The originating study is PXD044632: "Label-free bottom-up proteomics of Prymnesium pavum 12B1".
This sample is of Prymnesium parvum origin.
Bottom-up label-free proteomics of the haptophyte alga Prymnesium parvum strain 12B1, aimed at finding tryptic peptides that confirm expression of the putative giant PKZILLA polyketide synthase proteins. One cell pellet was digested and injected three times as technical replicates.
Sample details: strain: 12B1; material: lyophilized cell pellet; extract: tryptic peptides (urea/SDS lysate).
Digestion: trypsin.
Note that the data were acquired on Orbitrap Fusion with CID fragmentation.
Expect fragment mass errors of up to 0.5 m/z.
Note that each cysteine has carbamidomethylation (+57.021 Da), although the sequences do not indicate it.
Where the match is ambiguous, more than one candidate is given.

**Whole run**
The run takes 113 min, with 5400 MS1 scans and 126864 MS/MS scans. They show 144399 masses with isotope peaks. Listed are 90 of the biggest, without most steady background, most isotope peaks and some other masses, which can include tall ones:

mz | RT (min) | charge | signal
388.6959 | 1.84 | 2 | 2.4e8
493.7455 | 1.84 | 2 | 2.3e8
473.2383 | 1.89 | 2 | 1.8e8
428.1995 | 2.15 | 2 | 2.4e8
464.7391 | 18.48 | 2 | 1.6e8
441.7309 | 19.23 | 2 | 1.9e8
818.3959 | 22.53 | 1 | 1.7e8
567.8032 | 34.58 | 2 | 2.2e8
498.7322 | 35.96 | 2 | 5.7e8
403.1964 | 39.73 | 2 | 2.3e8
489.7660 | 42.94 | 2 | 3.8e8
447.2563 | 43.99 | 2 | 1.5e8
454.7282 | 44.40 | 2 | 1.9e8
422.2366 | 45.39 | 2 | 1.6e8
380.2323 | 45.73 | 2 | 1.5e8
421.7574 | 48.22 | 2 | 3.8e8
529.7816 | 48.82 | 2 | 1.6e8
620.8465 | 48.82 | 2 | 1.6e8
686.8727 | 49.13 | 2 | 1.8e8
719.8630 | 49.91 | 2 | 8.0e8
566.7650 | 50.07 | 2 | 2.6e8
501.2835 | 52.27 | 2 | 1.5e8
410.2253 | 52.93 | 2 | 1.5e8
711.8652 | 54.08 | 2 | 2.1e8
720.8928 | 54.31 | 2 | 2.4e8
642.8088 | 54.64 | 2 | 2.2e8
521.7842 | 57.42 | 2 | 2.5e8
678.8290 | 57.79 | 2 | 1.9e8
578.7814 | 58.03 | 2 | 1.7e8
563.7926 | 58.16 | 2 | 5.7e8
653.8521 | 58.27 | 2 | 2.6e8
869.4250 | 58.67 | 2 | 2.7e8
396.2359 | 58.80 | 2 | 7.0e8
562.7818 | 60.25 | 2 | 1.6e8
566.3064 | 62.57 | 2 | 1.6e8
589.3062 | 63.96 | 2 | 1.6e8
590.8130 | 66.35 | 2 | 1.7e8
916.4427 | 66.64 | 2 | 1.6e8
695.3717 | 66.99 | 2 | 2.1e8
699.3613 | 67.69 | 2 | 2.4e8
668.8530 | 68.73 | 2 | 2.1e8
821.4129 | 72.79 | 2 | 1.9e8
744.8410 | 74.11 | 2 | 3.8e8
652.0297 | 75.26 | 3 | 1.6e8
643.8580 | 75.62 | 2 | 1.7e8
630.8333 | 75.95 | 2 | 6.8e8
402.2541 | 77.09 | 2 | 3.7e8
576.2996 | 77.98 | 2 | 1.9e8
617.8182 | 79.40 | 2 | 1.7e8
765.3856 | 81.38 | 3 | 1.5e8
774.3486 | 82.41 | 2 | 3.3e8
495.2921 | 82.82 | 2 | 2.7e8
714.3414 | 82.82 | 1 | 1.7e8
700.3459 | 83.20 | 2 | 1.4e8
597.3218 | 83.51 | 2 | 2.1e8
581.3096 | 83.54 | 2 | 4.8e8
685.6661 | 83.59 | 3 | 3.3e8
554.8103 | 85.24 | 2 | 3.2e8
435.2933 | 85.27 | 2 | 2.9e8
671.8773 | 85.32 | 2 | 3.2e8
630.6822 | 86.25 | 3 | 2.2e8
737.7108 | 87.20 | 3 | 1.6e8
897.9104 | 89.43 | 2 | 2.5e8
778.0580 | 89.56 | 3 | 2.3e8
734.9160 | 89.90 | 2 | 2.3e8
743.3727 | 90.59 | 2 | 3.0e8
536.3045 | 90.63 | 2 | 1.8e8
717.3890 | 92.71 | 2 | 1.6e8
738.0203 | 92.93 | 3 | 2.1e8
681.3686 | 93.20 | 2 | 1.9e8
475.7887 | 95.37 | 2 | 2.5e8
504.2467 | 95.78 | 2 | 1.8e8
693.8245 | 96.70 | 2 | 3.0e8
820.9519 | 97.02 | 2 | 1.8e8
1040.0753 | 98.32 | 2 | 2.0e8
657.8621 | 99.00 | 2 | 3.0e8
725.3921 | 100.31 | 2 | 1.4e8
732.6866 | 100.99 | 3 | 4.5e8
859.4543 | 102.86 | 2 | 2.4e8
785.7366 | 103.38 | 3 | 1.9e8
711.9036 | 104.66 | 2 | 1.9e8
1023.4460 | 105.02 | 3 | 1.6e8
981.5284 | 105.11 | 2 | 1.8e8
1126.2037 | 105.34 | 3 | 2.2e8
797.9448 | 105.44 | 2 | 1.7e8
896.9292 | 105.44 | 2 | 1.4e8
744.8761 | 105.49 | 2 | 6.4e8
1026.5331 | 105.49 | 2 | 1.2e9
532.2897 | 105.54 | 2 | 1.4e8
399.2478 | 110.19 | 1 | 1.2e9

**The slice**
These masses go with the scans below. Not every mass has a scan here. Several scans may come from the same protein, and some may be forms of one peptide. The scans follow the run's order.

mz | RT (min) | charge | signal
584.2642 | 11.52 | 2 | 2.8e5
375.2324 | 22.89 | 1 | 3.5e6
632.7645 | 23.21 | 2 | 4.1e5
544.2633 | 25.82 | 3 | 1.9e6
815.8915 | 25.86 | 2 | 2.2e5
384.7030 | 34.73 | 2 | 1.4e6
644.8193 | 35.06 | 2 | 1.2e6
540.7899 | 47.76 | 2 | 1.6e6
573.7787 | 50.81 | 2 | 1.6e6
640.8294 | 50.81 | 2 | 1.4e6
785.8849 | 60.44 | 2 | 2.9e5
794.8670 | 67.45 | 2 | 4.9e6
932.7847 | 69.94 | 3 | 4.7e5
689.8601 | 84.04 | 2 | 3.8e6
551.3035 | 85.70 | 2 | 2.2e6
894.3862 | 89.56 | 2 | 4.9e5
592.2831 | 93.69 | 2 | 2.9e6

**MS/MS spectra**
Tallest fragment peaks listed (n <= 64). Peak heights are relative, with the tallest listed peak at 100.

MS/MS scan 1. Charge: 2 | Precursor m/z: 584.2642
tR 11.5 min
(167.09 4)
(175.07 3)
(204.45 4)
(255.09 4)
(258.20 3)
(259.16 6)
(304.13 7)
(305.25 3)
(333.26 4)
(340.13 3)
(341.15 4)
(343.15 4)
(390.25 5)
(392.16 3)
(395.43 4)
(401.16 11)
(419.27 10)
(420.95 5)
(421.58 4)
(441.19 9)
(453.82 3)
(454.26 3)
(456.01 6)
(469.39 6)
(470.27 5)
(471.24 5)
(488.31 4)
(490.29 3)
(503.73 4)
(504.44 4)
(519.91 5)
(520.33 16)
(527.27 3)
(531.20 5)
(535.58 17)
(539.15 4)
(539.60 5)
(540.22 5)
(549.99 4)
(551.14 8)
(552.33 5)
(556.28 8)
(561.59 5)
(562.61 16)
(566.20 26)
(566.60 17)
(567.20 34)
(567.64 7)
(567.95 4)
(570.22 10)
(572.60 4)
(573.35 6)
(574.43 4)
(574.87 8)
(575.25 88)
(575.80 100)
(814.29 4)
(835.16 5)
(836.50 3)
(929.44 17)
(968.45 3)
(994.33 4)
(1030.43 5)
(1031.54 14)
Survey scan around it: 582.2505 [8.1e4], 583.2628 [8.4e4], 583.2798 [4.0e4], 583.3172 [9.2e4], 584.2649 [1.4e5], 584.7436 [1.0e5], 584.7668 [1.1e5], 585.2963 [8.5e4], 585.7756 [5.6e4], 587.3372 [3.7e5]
Rank 1: HTDSSTFSTGK (99%)
Protein: Septin-type G domain-containing protein (AB1Y20_005346, A0AB34J3U6)
Peak identities:
* 575.25 = p-H2O 2+
* 929.44 = y9
* 441.19 = b4
* 1030.43 = y10
* 539.15 = y5
* 814.29 = y8
* 392.16 = y4

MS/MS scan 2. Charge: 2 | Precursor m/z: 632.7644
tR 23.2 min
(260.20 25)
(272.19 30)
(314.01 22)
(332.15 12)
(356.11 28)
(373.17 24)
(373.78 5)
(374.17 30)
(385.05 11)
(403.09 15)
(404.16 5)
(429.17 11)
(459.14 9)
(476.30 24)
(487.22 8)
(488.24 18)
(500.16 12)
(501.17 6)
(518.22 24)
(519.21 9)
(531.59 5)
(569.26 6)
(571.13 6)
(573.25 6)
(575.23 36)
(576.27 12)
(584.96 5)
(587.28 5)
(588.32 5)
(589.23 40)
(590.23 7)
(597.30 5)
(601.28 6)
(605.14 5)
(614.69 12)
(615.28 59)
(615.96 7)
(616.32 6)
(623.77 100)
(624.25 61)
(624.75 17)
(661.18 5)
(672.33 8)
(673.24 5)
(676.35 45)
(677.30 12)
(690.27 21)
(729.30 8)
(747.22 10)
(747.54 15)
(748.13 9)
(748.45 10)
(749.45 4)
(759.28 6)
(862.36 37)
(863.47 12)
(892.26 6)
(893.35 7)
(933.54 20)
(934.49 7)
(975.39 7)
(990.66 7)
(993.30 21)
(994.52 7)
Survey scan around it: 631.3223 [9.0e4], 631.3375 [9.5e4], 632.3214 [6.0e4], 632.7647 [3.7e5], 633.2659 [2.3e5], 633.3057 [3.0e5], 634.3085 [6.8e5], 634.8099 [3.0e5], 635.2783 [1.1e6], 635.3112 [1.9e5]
Rank 1: DSEADATSDTPR (99%)
Protein: Septin-type G domain-containing protein (AB1Y20_005346, A0AB34J3U6)
Peak identities:
* 623.77 = p-H2O 2+
* 676.35 = y6
* 589.23 = b6
* 862.36 = y8
* 575.23 = y5
* 374.17 = y7 2+
* 272.19 = y2
* 356.11 = y3-NH3
* 518.22 = b5
* 373.17 = y3
* 314.01 = b3-H2O
* 993.30 = b10
* 690.27 = b7
* 933.54 = y9
* 488.24 = y4
* 403.09 = b4
* 332.15 = b3
* 677.30 = y6 isotope
* 576.27 = y5 isotope
* 863.47 = y8 isotope
* 500.16 = b5-H2O
* 385.05 = b4-H2O
* 519.21 = b5 isotope
* 672.33 = b7-H2O
* 590.23 = b6 isotope
* 975.39 = b10-H2O
* 934.49 = y9 isotope
* 892.26 = b9
* 759.28 = b8-H2O
* 571.13 = b6-H2O
* 404.16 = b4 isotope

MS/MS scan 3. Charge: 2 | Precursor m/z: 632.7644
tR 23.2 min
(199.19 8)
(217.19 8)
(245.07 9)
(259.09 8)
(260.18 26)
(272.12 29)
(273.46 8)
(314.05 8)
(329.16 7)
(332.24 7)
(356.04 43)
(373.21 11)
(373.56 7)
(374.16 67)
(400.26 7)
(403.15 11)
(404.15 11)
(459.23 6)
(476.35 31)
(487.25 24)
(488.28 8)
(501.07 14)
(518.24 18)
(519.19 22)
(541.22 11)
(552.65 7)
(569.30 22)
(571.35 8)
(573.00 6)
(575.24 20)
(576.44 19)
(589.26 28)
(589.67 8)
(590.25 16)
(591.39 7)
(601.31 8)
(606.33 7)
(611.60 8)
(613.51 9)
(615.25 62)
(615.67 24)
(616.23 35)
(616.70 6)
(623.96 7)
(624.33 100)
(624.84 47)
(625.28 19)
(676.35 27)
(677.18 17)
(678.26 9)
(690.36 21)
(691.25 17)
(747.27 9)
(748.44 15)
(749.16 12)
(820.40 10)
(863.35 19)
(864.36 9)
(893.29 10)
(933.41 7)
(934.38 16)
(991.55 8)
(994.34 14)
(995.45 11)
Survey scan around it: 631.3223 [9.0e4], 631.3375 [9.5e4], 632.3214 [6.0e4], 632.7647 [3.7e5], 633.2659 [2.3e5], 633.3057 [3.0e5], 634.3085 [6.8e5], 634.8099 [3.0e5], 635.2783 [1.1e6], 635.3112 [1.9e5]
The same precursor as scan 2 and at about the same time. Shared peaks include that scan's b6, b7, y2, y3, y5, y6, y7 2+ and y9.
Rank 1: DSEADATSDTPR (99%)
Protein: Septin-type G domain-containing protein (AB1Y20_005346, A0AB34J3U6)
Peak identities:
* 374.16 = y7 2+
* 272.12 = y2
* 589.26 = b6
* 676.35 = y6
* 690.36 = b7
* 575.24 = y5
* 518.24 = b5
* 403.15 = b4
* 373.21 = y3
* 747.27 = y7
* 314.05 = b3-H2O
* 571.35 = b6-H2O
* 623.96 = p-H2O 2+
* 933.41 = y9
* 332.24 = b3

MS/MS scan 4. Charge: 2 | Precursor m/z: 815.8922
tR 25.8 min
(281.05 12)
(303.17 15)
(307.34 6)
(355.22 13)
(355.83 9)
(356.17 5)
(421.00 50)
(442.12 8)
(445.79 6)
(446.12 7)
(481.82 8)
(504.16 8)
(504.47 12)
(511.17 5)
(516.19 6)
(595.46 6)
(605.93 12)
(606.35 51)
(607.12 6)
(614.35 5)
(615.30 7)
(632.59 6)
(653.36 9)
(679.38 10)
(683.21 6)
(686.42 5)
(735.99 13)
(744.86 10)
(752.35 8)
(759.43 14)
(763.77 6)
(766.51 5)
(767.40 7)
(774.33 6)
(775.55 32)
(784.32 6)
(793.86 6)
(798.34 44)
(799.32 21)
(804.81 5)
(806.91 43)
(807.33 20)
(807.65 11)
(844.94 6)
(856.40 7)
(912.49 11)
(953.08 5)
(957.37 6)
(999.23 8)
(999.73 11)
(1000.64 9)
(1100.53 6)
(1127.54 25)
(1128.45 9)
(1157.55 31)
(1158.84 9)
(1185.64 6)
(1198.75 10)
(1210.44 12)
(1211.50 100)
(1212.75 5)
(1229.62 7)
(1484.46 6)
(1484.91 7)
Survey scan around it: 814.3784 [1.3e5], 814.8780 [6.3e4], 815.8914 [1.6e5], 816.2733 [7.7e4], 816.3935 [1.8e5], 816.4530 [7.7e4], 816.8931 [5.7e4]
Rank 1: AAMEAGTSHTAVANATK (99%)
Protein: HAD-like domain-containing protein (AB1Y20_014827, A0AB34JVD6)
Peak identities:
* 806.91 = p-H2O 2+
* 775.55 = y8
* 1157.55 = y12
* 1127.54 = b12
* 735.99 = y15-H2O 2+
* 504.47 = y5
* 605.93 = y13-H2O 2+
* 999.73 = y10
* 912.49 = y9
* 679.38 = y14 2+
* 1198.75 = b13
* 744.86 = y15 2+
* 1128.45 = b12 isotope
* 856.40 = b9
* 1484.91 = b16
* 1100.53 = y11
* 632.59 = b7
* 957.37 = b10
* 614.35 = b7-H2O

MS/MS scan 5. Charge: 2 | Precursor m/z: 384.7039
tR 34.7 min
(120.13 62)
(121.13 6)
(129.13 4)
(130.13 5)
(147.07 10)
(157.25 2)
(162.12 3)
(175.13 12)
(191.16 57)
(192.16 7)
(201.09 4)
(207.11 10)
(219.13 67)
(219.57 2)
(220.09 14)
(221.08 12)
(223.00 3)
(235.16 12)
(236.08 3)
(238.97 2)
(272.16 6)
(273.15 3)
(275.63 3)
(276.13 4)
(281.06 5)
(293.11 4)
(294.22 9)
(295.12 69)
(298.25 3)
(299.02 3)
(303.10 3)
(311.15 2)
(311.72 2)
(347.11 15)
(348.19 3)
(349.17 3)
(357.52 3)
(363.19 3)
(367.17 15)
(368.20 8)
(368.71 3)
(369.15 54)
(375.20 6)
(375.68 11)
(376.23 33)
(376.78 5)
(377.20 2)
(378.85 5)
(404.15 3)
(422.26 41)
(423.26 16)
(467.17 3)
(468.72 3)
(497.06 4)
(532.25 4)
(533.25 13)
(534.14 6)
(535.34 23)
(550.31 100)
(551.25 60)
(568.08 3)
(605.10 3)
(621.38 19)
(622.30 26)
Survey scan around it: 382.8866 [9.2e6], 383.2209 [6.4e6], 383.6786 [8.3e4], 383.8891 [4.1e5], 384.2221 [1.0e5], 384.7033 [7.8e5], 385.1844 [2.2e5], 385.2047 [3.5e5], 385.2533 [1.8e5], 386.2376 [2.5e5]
Rank 1: FAQGAFK (95%)
Protein: HAD-like domain-containing protein (AB1Y20_014827, A0AB34JVD6)
Peak identities:
* 550.31 = y5
* 219.13 = b2
* 191.16 = a2
* 422.26 = y4
* 622.30 = b6
* 621.38 = y6
* 423.26 = y4 isotope
* 347.11 = b3
* 533.25 = y5-NH3
* 375.68 = p-H2O 2+
* 147.07 = y1
* 294.22 = y2
* 130.13 = y1-NH3
* 129.13 = y1-H2O
* 201.09 = b2-H2O

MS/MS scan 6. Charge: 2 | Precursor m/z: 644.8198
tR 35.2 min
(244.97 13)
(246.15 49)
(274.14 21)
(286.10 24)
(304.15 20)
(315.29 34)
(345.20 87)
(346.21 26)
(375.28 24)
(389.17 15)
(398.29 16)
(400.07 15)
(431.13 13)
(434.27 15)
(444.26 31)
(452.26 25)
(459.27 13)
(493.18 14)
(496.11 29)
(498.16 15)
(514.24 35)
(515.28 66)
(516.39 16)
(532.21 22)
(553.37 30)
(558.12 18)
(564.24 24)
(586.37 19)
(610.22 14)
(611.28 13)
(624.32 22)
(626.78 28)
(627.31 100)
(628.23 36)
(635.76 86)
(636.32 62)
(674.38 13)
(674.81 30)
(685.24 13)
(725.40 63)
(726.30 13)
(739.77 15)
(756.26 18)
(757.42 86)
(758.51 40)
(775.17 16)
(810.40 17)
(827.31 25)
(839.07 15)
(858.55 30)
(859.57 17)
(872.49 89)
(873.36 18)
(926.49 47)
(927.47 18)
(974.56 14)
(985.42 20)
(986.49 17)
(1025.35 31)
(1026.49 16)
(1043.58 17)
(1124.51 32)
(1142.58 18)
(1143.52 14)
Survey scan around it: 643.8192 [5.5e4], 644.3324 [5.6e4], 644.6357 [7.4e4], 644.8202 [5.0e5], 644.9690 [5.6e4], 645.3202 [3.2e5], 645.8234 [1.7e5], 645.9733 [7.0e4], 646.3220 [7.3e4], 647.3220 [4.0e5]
Rank 1: EGDETNGAAVVVK (99%)
Protein: HAD-like domain-containing protein (AB1Y20_014827, A0AB34JVD6)
Peak identities:
* 345.20 = y3
* 635.76 = p-H2O 2+
* 757.42 = y8
* 515.28 = y5
* 246.15 = y2
* 758.51 = y8 isotope
* 1124.51 = b12-H2O
* 444.26 = y4
* 858.55 = y9
* 827.31 = b9-H2O
* 532.21 = b5
* 274.14 = a3
* 586.37 = y6
* 1142.58 = b12
* 756.26 = b8-H2O
* 859.57 = y9 isotope
* 516.39 = y5 isotope
* 1143.52 = b12 isotope
* 685.24 = b7-H2O
* 431.13 = b4

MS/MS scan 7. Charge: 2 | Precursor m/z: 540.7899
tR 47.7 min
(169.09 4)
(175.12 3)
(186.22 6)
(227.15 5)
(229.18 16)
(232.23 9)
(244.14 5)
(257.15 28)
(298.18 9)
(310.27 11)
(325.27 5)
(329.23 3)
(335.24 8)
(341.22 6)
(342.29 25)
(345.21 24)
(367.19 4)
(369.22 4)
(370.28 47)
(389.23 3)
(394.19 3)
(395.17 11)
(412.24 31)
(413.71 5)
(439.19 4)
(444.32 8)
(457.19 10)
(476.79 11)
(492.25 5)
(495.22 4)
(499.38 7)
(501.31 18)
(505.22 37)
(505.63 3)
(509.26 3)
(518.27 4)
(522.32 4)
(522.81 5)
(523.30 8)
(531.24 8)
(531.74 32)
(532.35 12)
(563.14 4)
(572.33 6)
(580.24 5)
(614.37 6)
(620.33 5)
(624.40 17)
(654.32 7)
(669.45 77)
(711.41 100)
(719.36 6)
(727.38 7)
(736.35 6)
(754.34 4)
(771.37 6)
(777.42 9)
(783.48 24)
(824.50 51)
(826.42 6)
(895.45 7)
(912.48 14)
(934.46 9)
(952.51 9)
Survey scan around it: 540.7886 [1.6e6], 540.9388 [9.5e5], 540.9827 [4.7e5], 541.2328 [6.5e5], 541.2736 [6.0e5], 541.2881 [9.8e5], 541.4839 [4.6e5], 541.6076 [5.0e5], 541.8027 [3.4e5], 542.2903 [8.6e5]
Rank 1: APENPAGVIGR (99%)
Protein: CCHC-type domain-containing protein (AB1Y20_015513, A0AB34JXZ9)
Peak identities:
* 669.45 = y7
* 505.22 = y10 2+
* 531.74 = p-H2O 2+
* 412.24 = b4
* 783.48 = y8
* 345.21 = y3
* 501.31 = y5
* 912.48 = y9
* 395.17 = b4-NH3
* 232.23 = y2
* 298.18 = b3
* 335.24 = y7 2+
* 444.32 = y4
* 895.45 = y9-NH3
* 572.33 = y6
* 736.35 = b8
* 719.36 = b8-NH3
* 492.25 = b5-NH3
* 580.24 = b6
* 620.33 = b7-NH3
* 169.09 = b2
* 175.12 = y1
* 509.26 = b5
* 394.19 = b4-H2O

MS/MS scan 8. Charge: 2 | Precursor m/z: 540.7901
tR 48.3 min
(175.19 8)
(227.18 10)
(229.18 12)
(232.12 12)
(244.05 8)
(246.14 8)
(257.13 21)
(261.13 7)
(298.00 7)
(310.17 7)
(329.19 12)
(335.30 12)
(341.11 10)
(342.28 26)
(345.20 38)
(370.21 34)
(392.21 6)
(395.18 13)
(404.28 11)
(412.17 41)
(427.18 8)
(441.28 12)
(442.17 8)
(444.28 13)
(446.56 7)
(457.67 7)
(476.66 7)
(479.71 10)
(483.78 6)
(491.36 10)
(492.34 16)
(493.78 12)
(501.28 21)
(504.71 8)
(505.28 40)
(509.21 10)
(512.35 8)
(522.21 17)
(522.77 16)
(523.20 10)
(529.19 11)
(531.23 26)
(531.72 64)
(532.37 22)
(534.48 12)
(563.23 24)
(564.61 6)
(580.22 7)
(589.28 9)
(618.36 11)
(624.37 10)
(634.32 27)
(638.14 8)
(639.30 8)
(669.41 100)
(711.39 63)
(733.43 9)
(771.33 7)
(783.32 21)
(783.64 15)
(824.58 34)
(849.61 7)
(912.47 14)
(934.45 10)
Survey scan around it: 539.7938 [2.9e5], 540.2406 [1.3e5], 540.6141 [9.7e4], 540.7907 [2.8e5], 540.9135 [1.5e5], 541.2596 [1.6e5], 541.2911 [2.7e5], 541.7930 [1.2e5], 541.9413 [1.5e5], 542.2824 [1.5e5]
The same precursor as scan 7. Recurring here: scan 7's y3, y4, y5, y7, y7 2+, y8, y9 and y10 2+.
Rank 1: APENPAGVIGR (99%)
Protein: CCHC-type domain-containing protein (AB1Y20_015513, A0AB34JXZ9)
Peak identities:
* 669.41 = y7
* 531.72 = p-H2O 2+
* 412.17 = b4
* 505.28 = y10 2+
* 345.20 = y3
* 563.23 = b6-NH3
* 783.32 = y8
* 501.28 = y5
* 912.47 = y9
* 395.18 = b4-NH3
* 444.28 = y4
* 335.30 = y7 2+
* 232.12 = y2
* 509.21 = b5
* 427.18 = y4-NH3
* 175.19 = y1
* 580.22 = b6
* 849.61 = b9
* 298.00 = b3
* 392.21 = y8 2+

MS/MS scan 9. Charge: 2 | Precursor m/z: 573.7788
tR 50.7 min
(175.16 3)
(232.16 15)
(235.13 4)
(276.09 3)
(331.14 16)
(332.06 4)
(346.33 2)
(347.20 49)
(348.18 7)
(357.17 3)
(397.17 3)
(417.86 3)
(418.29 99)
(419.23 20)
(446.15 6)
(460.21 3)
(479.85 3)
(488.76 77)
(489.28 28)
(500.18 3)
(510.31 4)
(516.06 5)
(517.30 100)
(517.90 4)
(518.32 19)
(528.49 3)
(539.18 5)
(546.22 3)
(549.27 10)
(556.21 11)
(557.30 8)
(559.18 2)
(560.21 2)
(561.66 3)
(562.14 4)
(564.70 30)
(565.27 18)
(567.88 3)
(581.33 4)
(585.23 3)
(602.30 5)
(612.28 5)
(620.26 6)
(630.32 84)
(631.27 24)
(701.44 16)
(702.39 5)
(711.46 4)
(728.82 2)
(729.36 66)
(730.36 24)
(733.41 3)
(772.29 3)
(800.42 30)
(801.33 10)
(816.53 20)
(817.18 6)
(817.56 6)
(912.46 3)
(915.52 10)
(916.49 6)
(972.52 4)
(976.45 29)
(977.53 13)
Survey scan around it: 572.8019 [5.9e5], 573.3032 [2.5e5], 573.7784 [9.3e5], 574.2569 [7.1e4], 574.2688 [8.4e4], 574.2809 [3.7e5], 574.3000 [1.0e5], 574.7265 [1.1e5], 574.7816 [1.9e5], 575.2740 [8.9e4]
Rank 1: AVCDALVADGR (99%)
Protein: CCHC-type domain-containing protein (AB1Y20_015513, A0AB34JXZ9)
Peak identities:
* 517.30 = y5
* 418.29 = y4
* 630.32 = y6 or b6
* 488.76 = y9 2+
* 729.36 = b7
* 347.20 = y3
* 564.70 = p-H2O 2+
* 800.42 = b8
* 976.45 = y9
* 730.36 = b7 isotope
* 816.53 = y8
* 419.23 = y4 isotope
* 331.14 = b3
* 701.44 = y7
* 232.16 = y2
* 977.53 = y9 isotope
* 801.33 = b8 isotope
* 915.52 = b9
* 916.49 = b9 isotope
* 446.15 = b4
* 702.39 = y7 isotope
* 602.30 = a6
* 711.46 = b7-H2O
* 972.52 = b10
* 175.16 = y1

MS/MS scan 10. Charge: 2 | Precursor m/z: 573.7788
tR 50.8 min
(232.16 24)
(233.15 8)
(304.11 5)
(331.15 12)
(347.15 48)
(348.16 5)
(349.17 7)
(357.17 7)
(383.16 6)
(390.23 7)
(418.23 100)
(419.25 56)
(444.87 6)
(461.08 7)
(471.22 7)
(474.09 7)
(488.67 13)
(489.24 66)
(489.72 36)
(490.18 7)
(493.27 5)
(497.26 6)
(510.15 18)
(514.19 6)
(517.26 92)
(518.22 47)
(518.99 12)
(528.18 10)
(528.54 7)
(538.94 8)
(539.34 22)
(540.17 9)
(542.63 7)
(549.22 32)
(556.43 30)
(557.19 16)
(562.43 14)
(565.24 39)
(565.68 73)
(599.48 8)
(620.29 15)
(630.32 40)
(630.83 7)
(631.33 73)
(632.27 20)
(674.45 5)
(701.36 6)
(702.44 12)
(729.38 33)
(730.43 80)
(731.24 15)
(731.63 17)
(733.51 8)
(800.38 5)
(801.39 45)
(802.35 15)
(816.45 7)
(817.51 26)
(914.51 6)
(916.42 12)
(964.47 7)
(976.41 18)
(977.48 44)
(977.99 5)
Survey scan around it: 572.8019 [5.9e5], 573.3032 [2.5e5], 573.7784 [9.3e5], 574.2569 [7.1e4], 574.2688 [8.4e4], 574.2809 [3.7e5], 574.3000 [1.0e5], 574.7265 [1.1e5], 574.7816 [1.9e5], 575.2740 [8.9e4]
The same precursor as scan 9 and at about the same time. The peaks in common include scan 9's b8, y2, y3, y4, y5, y8, y9 and y9 2+.
Rank 1: AVCDALVADGR (99%)
Protein: CCHC-type domain-containing protein (AB1Y20_015513, A0AB34JXZ9)
Peak identities:
* 418.23 = y4
* 517.26 = y5
* 347.15 = y3
* 630.32 = y6
* 729.38 = b7
* 232.16 = y2
* 976.41 = y9
* 488.67 = y9 2+
* 331.15 = b3
* 816.45 = y8
* 800.38 = b8

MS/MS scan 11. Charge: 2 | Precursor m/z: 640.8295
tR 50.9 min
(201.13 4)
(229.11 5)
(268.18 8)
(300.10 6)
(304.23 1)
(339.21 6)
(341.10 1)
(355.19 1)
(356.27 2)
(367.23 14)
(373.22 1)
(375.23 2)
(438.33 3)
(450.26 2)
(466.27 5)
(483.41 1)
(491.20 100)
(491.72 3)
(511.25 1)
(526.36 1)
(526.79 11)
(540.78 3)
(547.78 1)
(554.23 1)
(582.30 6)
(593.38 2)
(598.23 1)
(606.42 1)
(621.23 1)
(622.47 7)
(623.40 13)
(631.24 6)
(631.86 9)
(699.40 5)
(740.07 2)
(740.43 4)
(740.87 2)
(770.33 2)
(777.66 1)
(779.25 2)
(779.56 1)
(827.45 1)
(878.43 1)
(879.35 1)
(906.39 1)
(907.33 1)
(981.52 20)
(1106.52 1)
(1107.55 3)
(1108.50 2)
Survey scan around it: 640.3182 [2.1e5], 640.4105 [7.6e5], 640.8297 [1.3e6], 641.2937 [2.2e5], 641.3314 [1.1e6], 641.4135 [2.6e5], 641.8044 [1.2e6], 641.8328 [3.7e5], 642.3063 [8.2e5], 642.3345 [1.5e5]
Rank 1: DLAPGGAGPVAAER (99%)
Protein: HAD-like domain-containing protein (AB1Y20_014827, A0AB34JVD6)
Peak identities:
* 491.20 = y11 2+
* 981.52 = y11
* 526.79 = y12 2+
* 631.86 = p-H2O 2+
* 582.30 = b7
* 300.10 = b3
* 699.40 = y7
* 229.11 = b2
* 201.13 = a2
* 375.23 = y3
* 1106.52 = b13

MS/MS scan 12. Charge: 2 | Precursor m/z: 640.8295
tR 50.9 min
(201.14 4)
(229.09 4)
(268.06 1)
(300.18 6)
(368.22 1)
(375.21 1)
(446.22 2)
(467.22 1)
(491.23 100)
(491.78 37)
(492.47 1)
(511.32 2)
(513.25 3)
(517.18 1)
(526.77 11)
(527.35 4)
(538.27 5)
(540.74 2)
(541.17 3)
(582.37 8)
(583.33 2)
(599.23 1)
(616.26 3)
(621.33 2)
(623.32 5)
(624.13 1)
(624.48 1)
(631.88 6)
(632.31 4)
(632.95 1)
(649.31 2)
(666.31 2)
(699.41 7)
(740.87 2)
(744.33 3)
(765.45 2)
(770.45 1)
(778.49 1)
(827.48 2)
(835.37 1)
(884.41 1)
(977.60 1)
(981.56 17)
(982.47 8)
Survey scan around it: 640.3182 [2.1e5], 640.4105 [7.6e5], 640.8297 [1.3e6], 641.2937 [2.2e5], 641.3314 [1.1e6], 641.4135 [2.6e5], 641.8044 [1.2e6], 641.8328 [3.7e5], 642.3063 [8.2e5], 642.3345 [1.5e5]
Same precursor as scan 11 and at about the same time. The peaks in common include that scan's b2, b3, b7, y3, y7, y11, y11 2+ and y12 2+.
Rank 1: DLAPGGAGPVAAER (99%)
Protein: HAD-like domain-containing protein (AB1Y20_014827, A0AB34JVD6)
Peak identities:
* 491.23 = y11 2+
* 981.56 = y11
* 526.77 = y12 2+
* 982.47 = y11 isotope
* 582.37 = b7
* 699.41 = y7
* 631.88 = p-H2O 2+
* 300.18 = b3
* 201.14 = a2
* 229.09 = b2
* 527.35 = y5-H2O
* 446.22 = y4
* 375.21 = y3

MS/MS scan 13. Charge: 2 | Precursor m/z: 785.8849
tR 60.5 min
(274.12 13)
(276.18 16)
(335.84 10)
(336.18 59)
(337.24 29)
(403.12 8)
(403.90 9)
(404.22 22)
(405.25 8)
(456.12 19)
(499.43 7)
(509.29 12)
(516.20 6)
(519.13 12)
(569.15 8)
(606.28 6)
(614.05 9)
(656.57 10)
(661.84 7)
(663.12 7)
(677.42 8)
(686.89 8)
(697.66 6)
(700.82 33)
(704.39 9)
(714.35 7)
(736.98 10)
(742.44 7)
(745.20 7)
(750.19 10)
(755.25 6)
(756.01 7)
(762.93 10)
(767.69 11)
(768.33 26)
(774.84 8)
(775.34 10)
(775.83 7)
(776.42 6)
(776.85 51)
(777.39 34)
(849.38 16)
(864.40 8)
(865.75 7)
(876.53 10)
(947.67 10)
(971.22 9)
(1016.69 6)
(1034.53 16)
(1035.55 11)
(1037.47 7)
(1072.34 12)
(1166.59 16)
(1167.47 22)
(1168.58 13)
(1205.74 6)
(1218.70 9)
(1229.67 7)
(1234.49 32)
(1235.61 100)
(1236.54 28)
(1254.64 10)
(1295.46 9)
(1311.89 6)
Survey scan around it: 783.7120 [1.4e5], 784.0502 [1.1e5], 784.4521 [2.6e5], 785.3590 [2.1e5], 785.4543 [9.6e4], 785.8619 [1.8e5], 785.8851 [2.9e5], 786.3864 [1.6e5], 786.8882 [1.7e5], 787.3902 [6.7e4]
Rank 1: GTTGGYSATASTLEVR (99%)
Protein: Non-specific serine/threonine protein kinase (AB1Y20_020317, A0AB34JXT8)
Peak identities:
* 776.85 = p-H2O 2+
* 768.33 = a9
* 849.38 = b10-H2O
* 1034.53 = y10
* 274.12 = y2
* 509.29 = a6
* 519.13 = b6-H2O
* 1035.55 = y10 isotope
* 656.57 = y13 2+
* 876.53 = y8
* 947.67 = y9
* 1254.64 = y12
* 775.34 = y7
* 704.39 = y6
* 403.12 = y3
* 677.42 = b8-H2O
* 1037.47 = b12-H2O
* 499.43 = y4-NH3
* 606.28 = b7-H2O
* 516.20 = y4
* 1016.69 = y10-H2O

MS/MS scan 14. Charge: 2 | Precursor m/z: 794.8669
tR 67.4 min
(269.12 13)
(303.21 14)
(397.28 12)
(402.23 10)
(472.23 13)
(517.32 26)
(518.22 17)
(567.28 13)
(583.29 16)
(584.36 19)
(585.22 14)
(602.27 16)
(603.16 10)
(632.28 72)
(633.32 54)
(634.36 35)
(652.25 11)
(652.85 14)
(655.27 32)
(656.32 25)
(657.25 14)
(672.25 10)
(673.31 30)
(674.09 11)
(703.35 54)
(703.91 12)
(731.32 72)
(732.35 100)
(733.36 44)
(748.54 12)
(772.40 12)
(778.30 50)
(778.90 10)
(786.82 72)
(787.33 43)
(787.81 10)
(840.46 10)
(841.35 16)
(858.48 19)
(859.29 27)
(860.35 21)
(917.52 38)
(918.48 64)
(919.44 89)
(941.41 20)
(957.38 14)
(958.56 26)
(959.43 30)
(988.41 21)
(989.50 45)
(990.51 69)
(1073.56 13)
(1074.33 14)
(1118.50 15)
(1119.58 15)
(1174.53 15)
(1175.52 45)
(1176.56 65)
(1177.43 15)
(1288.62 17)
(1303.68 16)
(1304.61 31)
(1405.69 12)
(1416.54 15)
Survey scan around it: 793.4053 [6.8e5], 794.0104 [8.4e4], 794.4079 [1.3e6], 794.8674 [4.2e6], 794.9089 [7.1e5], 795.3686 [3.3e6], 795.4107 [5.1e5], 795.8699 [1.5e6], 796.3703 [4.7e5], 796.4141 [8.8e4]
Rank 1: NATQGEAWVDDVQR (99%)
Protein: CCHC-type domain-containing protein (AB1Y20_015513, A0AB34JXZ9)
Peak identities:
* 786.82 = p-NH3 2+
* 632.28 = y5
* 731.32 = y6
* 917.52 = y7
* 517.32 = y4
* 988.41 = y8
* 584.36 = b6-NH3
* 858.48 = b8
* 841.35 = b8-NH3
* 583.29 = b6-H2O
* 1174.53 = y10
* 303.21 = y2
* 957.38 = b9
* 472.23 = b5
* 269.12 = b3-H2O
* 397.28 = b4-H2O
* 840.46 = b8-H2O
* 402.23 = y3
* 672.25 = b7

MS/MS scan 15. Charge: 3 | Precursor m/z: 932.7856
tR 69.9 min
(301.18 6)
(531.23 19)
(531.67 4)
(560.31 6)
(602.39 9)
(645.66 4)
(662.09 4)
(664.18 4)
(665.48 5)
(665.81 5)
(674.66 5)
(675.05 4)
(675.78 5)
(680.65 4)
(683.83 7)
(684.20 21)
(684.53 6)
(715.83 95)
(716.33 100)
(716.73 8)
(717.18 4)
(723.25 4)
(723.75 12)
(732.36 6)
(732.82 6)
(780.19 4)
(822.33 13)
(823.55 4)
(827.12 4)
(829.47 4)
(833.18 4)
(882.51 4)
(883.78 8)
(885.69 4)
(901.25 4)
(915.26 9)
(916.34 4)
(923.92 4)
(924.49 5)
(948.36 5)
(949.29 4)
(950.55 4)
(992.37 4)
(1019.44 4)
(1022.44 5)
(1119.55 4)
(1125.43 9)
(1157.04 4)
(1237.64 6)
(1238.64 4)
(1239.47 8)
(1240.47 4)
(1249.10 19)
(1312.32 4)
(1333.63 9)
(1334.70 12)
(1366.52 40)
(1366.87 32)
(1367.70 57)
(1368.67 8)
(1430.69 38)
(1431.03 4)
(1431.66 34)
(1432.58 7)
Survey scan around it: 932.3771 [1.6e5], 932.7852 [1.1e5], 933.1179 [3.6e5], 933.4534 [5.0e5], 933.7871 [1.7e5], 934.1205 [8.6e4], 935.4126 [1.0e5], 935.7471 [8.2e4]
Rank 1: DGGAPAQRPVSTTQPPPFAVSASEDGTR (90%)
Protein: Septin-type G domain-containing protein (AB1Y20_005346, A0AB34J3U6)
Peak identities:
* 716.33 = y14 2+
* 1366.52 = b14
* 1430.69 = y14
* 684.20 = b14 2+
* 1249.10 = y24 2+
* 822.33 = y8
* 723.75 = b15-H2O 2+ or b15-NH3 2+
* 1333.63 = y13
* 1239.47 = y24-H2O 2+
* 301.18 = b4
* 732.36 = b15 2+
* 924.49 = y18 2+
* 1019.44 = b11-NH3
* 992.37 = y10
* 829.47 = b17 2+
* 1119.55 = b12-H2O

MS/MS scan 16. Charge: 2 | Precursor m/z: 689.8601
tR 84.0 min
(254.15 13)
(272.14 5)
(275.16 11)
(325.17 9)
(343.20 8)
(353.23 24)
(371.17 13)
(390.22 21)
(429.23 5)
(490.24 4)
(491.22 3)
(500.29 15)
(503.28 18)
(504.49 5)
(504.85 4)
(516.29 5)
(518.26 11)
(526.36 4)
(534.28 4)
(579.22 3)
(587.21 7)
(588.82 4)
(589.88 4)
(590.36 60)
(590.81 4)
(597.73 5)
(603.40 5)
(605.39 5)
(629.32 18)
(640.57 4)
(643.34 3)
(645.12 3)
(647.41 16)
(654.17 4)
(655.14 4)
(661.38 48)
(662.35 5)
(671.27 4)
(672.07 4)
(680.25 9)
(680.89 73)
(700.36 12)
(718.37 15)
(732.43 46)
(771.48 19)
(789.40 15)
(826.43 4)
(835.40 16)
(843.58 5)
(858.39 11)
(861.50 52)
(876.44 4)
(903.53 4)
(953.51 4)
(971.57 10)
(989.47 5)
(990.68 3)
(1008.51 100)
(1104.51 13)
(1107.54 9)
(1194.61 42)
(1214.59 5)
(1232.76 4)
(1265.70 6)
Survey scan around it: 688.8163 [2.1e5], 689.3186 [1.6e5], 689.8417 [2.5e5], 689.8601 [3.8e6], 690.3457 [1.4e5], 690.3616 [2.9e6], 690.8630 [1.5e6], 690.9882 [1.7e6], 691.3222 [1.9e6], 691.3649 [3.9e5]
Rank 1: IASVFEAASLDGAK (99%)
Protein: CCHC-type domain-containing protein (AB1Y20_015513, A0AB34JXZ9)
Peak identities:
* 1008.51 = y10
* 680.89 = p-H2O 2+
* 590.36 = y6
* 861.50 = y9
* 661.38 = y7
* 732.43 = y8
* 1194.61 = y12
* 353.23 = b4-H2O
* 390.22 = y4
* 771.48 = b8-H2O
* 629.32 = b6-H2O
* 503.28 = y5
* 647.41 = b6
* 500.29 = b5-H2O
* 789.40 = b8
* 718.37 = b7
* 1104.51 = b11
* 371.17 = b4
* 254.15 = b3-H2O
* 700.36 = b7-H2O
* 518.26 = b5
* 275.16 = y3
* 858.39 = b9-H2O
* 971.57 = b10-H2O
* 1107.54 = y11
* 343.20 = a4
* 1265.70 = y13
* 272.14 = b3
* 1214.59 = b13-H2O
* 989.47 = b10
* 662.35 = y7 isotope
* 843.58 = y9-H2O
* 490.24 = a5
* 1232.76 = b13
* 876.44 = b9
* 504.85 = y10 2+
* 643.34 = y7-H2O

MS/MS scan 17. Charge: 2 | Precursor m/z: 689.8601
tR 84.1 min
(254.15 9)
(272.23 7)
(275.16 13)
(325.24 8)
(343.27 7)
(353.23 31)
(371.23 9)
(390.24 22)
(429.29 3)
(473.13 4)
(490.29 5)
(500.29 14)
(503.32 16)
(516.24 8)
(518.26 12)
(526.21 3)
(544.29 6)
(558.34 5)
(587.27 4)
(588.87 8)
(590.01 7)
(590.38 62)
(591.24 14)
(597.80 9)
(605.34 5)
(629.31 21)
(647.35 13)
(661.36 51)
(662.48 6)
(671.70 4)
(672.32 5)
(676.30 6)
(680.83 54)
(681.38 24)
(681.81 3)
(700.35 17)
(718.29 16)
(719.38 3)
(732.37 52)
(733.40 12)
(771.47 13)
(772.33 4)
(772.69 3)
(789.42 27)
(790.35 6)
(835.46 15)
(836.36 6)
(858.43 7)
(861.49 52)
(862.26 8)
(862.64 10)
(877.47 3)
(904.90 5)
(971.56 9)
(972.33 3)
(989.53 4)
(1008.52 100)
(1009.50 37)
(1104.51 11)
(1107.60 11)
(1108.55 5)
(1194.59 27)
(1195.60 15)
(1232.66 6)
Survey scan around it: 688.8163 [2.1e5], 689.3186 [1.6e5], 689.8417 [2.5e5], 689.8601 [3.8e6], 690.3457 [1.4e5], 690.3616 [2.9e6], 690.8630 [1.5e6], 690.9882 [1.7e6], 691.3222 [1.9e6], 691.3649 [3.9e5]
The same precursor as scan 16 and at about the same time. The peaks in common include scan 16's y5, y6, y7, y8, y9, y10, y11 and y12.
Rank 1: IASVFEAASLDGAK (99%)
Protein: CCHC-type domain-containing protein (AB1Y20_015513, A0AB34JXZ9)
Peak identities:
* 1008.52 = y10
* 590.38 = y6
* 680.83 = p-H2O 2+
* 732.37 = y8
* 861.49 = y9
* 661.36 = y7
* 1009.50 = y10 isotope
* 353.23 = b4-H2O
* 789.42 = b8
* 1194.59 = y12
* 390.24 = y4
* 629.31 = b6-H2O
* 700.35 = b7-H2O
* 718.29 = b7
* 503.32 = y5
* 1195.60 = y12 isotope
* 500.29 = b5-H2O
* 591.24 = y6 isotope
* 647.35 = b6
* 275.16 = y3
* 771.47 = b8-H2O
* 518.26 = b5
* 733.40 = y8 isotope
* 1107.60 = y11
* 1104.51 = b11
* 971.56 = b10-H2O
* 371.23 = b4
* 254.15 = b3-H2O
* 597.80 = y12 2+
* 272.23 = b3
* 343.27 = a4
* 858.43 = b9-H2O
* 790.35 = b8 isotope
* 662.48 = y7 isotope
* 1232.66 = b13
* 1108.55 = y11 isotope
* 490.29 = a5
* 772.33 = b8-H2O isotope
* 989.53 = b10
* 719.38 = b7 isotope

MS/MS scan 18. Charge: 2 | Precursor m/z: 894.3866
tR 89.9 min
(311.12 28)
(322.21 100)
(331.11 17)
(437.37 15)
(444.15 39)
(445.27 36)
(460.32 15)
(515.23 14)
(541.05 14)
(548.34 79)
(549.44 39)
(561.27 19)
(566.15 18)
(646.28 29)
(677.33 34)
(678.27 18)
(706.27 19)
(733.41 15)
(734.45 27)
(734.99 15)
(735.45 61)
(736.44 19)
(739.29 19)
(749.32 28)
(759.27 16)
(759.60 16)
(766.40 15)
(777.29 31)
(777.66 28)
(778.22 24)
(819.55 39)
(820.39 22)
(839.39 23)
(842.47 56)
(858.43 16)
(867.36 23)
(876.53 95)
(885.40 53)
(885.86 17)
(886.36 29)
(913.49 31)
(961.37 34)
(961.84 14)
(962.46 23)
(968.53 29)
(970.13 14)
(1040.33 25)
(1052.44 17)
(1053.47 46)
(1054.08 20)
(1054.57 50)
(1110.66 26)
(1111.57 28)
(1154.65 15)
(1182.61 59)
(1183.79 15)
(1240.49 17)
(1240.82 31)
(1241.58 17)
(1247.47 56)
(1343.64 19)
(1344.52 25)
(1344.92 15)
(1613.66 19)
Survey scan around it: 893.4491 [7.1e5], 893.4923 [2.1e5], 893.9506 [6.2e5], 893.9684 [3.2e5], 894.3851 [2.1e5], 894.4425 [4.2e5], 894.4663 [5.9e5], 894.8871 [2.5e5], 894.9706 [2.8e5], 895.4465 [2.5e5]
Rank 1: FYMVGDNPASDMEGVR (80%)
Protein: HAD-like domain-containing protein (AB1Y20_014827, A0AB34JVD6), if the peptide is right
Peak identities:
* 1247.47 = y12
* 885.40 = p-H2O 2+
* 961.37 = y9
* 311.12 = b2
* 739.29 = y14 2+
* 1613.66 = b15
* 706.27 = y6
* 331.11 = y3
* 460.32 = y4
* 541.05 = b4

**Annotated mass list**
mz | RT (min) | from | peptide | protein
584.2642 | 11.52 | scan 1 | HTDSSTFSTGK | Septin-type G domain-containing protein (A0AB34J3U6)
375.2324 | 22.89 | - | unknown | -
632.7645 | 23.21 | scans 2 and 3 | DSEADATSDTPR | Septin-type G domain-containing protein (A0AB34J3U6)
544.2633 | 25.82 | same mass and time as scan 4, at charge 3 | AAMEAGTSHTAVANATK | HAD-like domain-containing protein (A0AB34JVD6)
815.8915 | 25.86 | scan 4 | AAMEAGTSHTAVANATK | HAD-like domain-containing protein (A0AB34JVD6)
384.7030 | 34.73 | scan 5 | FAQGAFK | HAD-like domain-containing protein (A0AB34JVD6)
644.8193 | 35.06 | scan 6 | EGDETNGAAVVVK | HAD-like domain-containing protein (A0AB34JVD6)
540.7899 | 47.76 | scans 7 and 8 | APENPAGVIGR | CCHC-type domain-containing protein (A0AB34JXZ9)
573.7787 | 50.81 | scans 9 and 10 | AVCDALVADGR | CCHC-type domain-containing protein (A0AB34JXZ9)
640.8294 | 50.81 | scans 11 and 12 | DLAPGGAGPVAAER | HAD-like domain-containing protein (A0AB34JVD6)
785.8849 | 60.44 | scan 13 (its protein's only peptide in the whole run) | GTTGGYSATASTLEVR | Non-specific serine/threonine protein kinase (A0AB34JXT8) (rests on one peptide)
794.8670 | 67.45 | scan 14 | NATQGEAWVDDVQR | CCHC-type domain-containing protein (A0AB34JXZ9)
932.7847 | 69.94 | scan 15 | DGGAPAQRPVSTTQPPPFAVSASEDGTR | Septin-type G domain-containing protein (A0AB34J3U6)
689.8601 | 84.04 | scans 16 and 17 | IASVFEAASLDGAK | CCHC-type domain-containing protein (A0AB34JXZ9)
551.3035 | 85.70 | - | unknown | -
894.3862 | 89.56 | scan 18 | FYMVGDNPASDMEGVR (uncertain) | HAD-like domain-containing protein (A0AB34JVD6), if the peptide is right
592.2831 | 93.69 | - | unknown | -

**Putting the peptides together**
- Scans 1, 2, 3 and 15: 3 peptides of Septin-type G domain-containing protein (AB1Y20_005346, A0AB34J3U6). These scans cover residues 132-142, 230-241 and 250-277 of its 419 residues.
- Scans 4, 5, 6, 11 and 12: 4 peptides of HAD-like domain-containing protein (AB1Y20_014827, A0AB34JVD6). These scans cover residues 147-163, 248-254, 303-316 and 357-369 of its 386 residues. Scan 18 may belong here too.
- Scans 7, 8, 9, 10, 14, 16 and 17: 4 peptides of CCHC-type domain-containing protein (AB1Y20_015513, A0AB34JXZ9). These scans cover residues 15-25, 41-54, 69-82 and 125-135 of its 310 residues.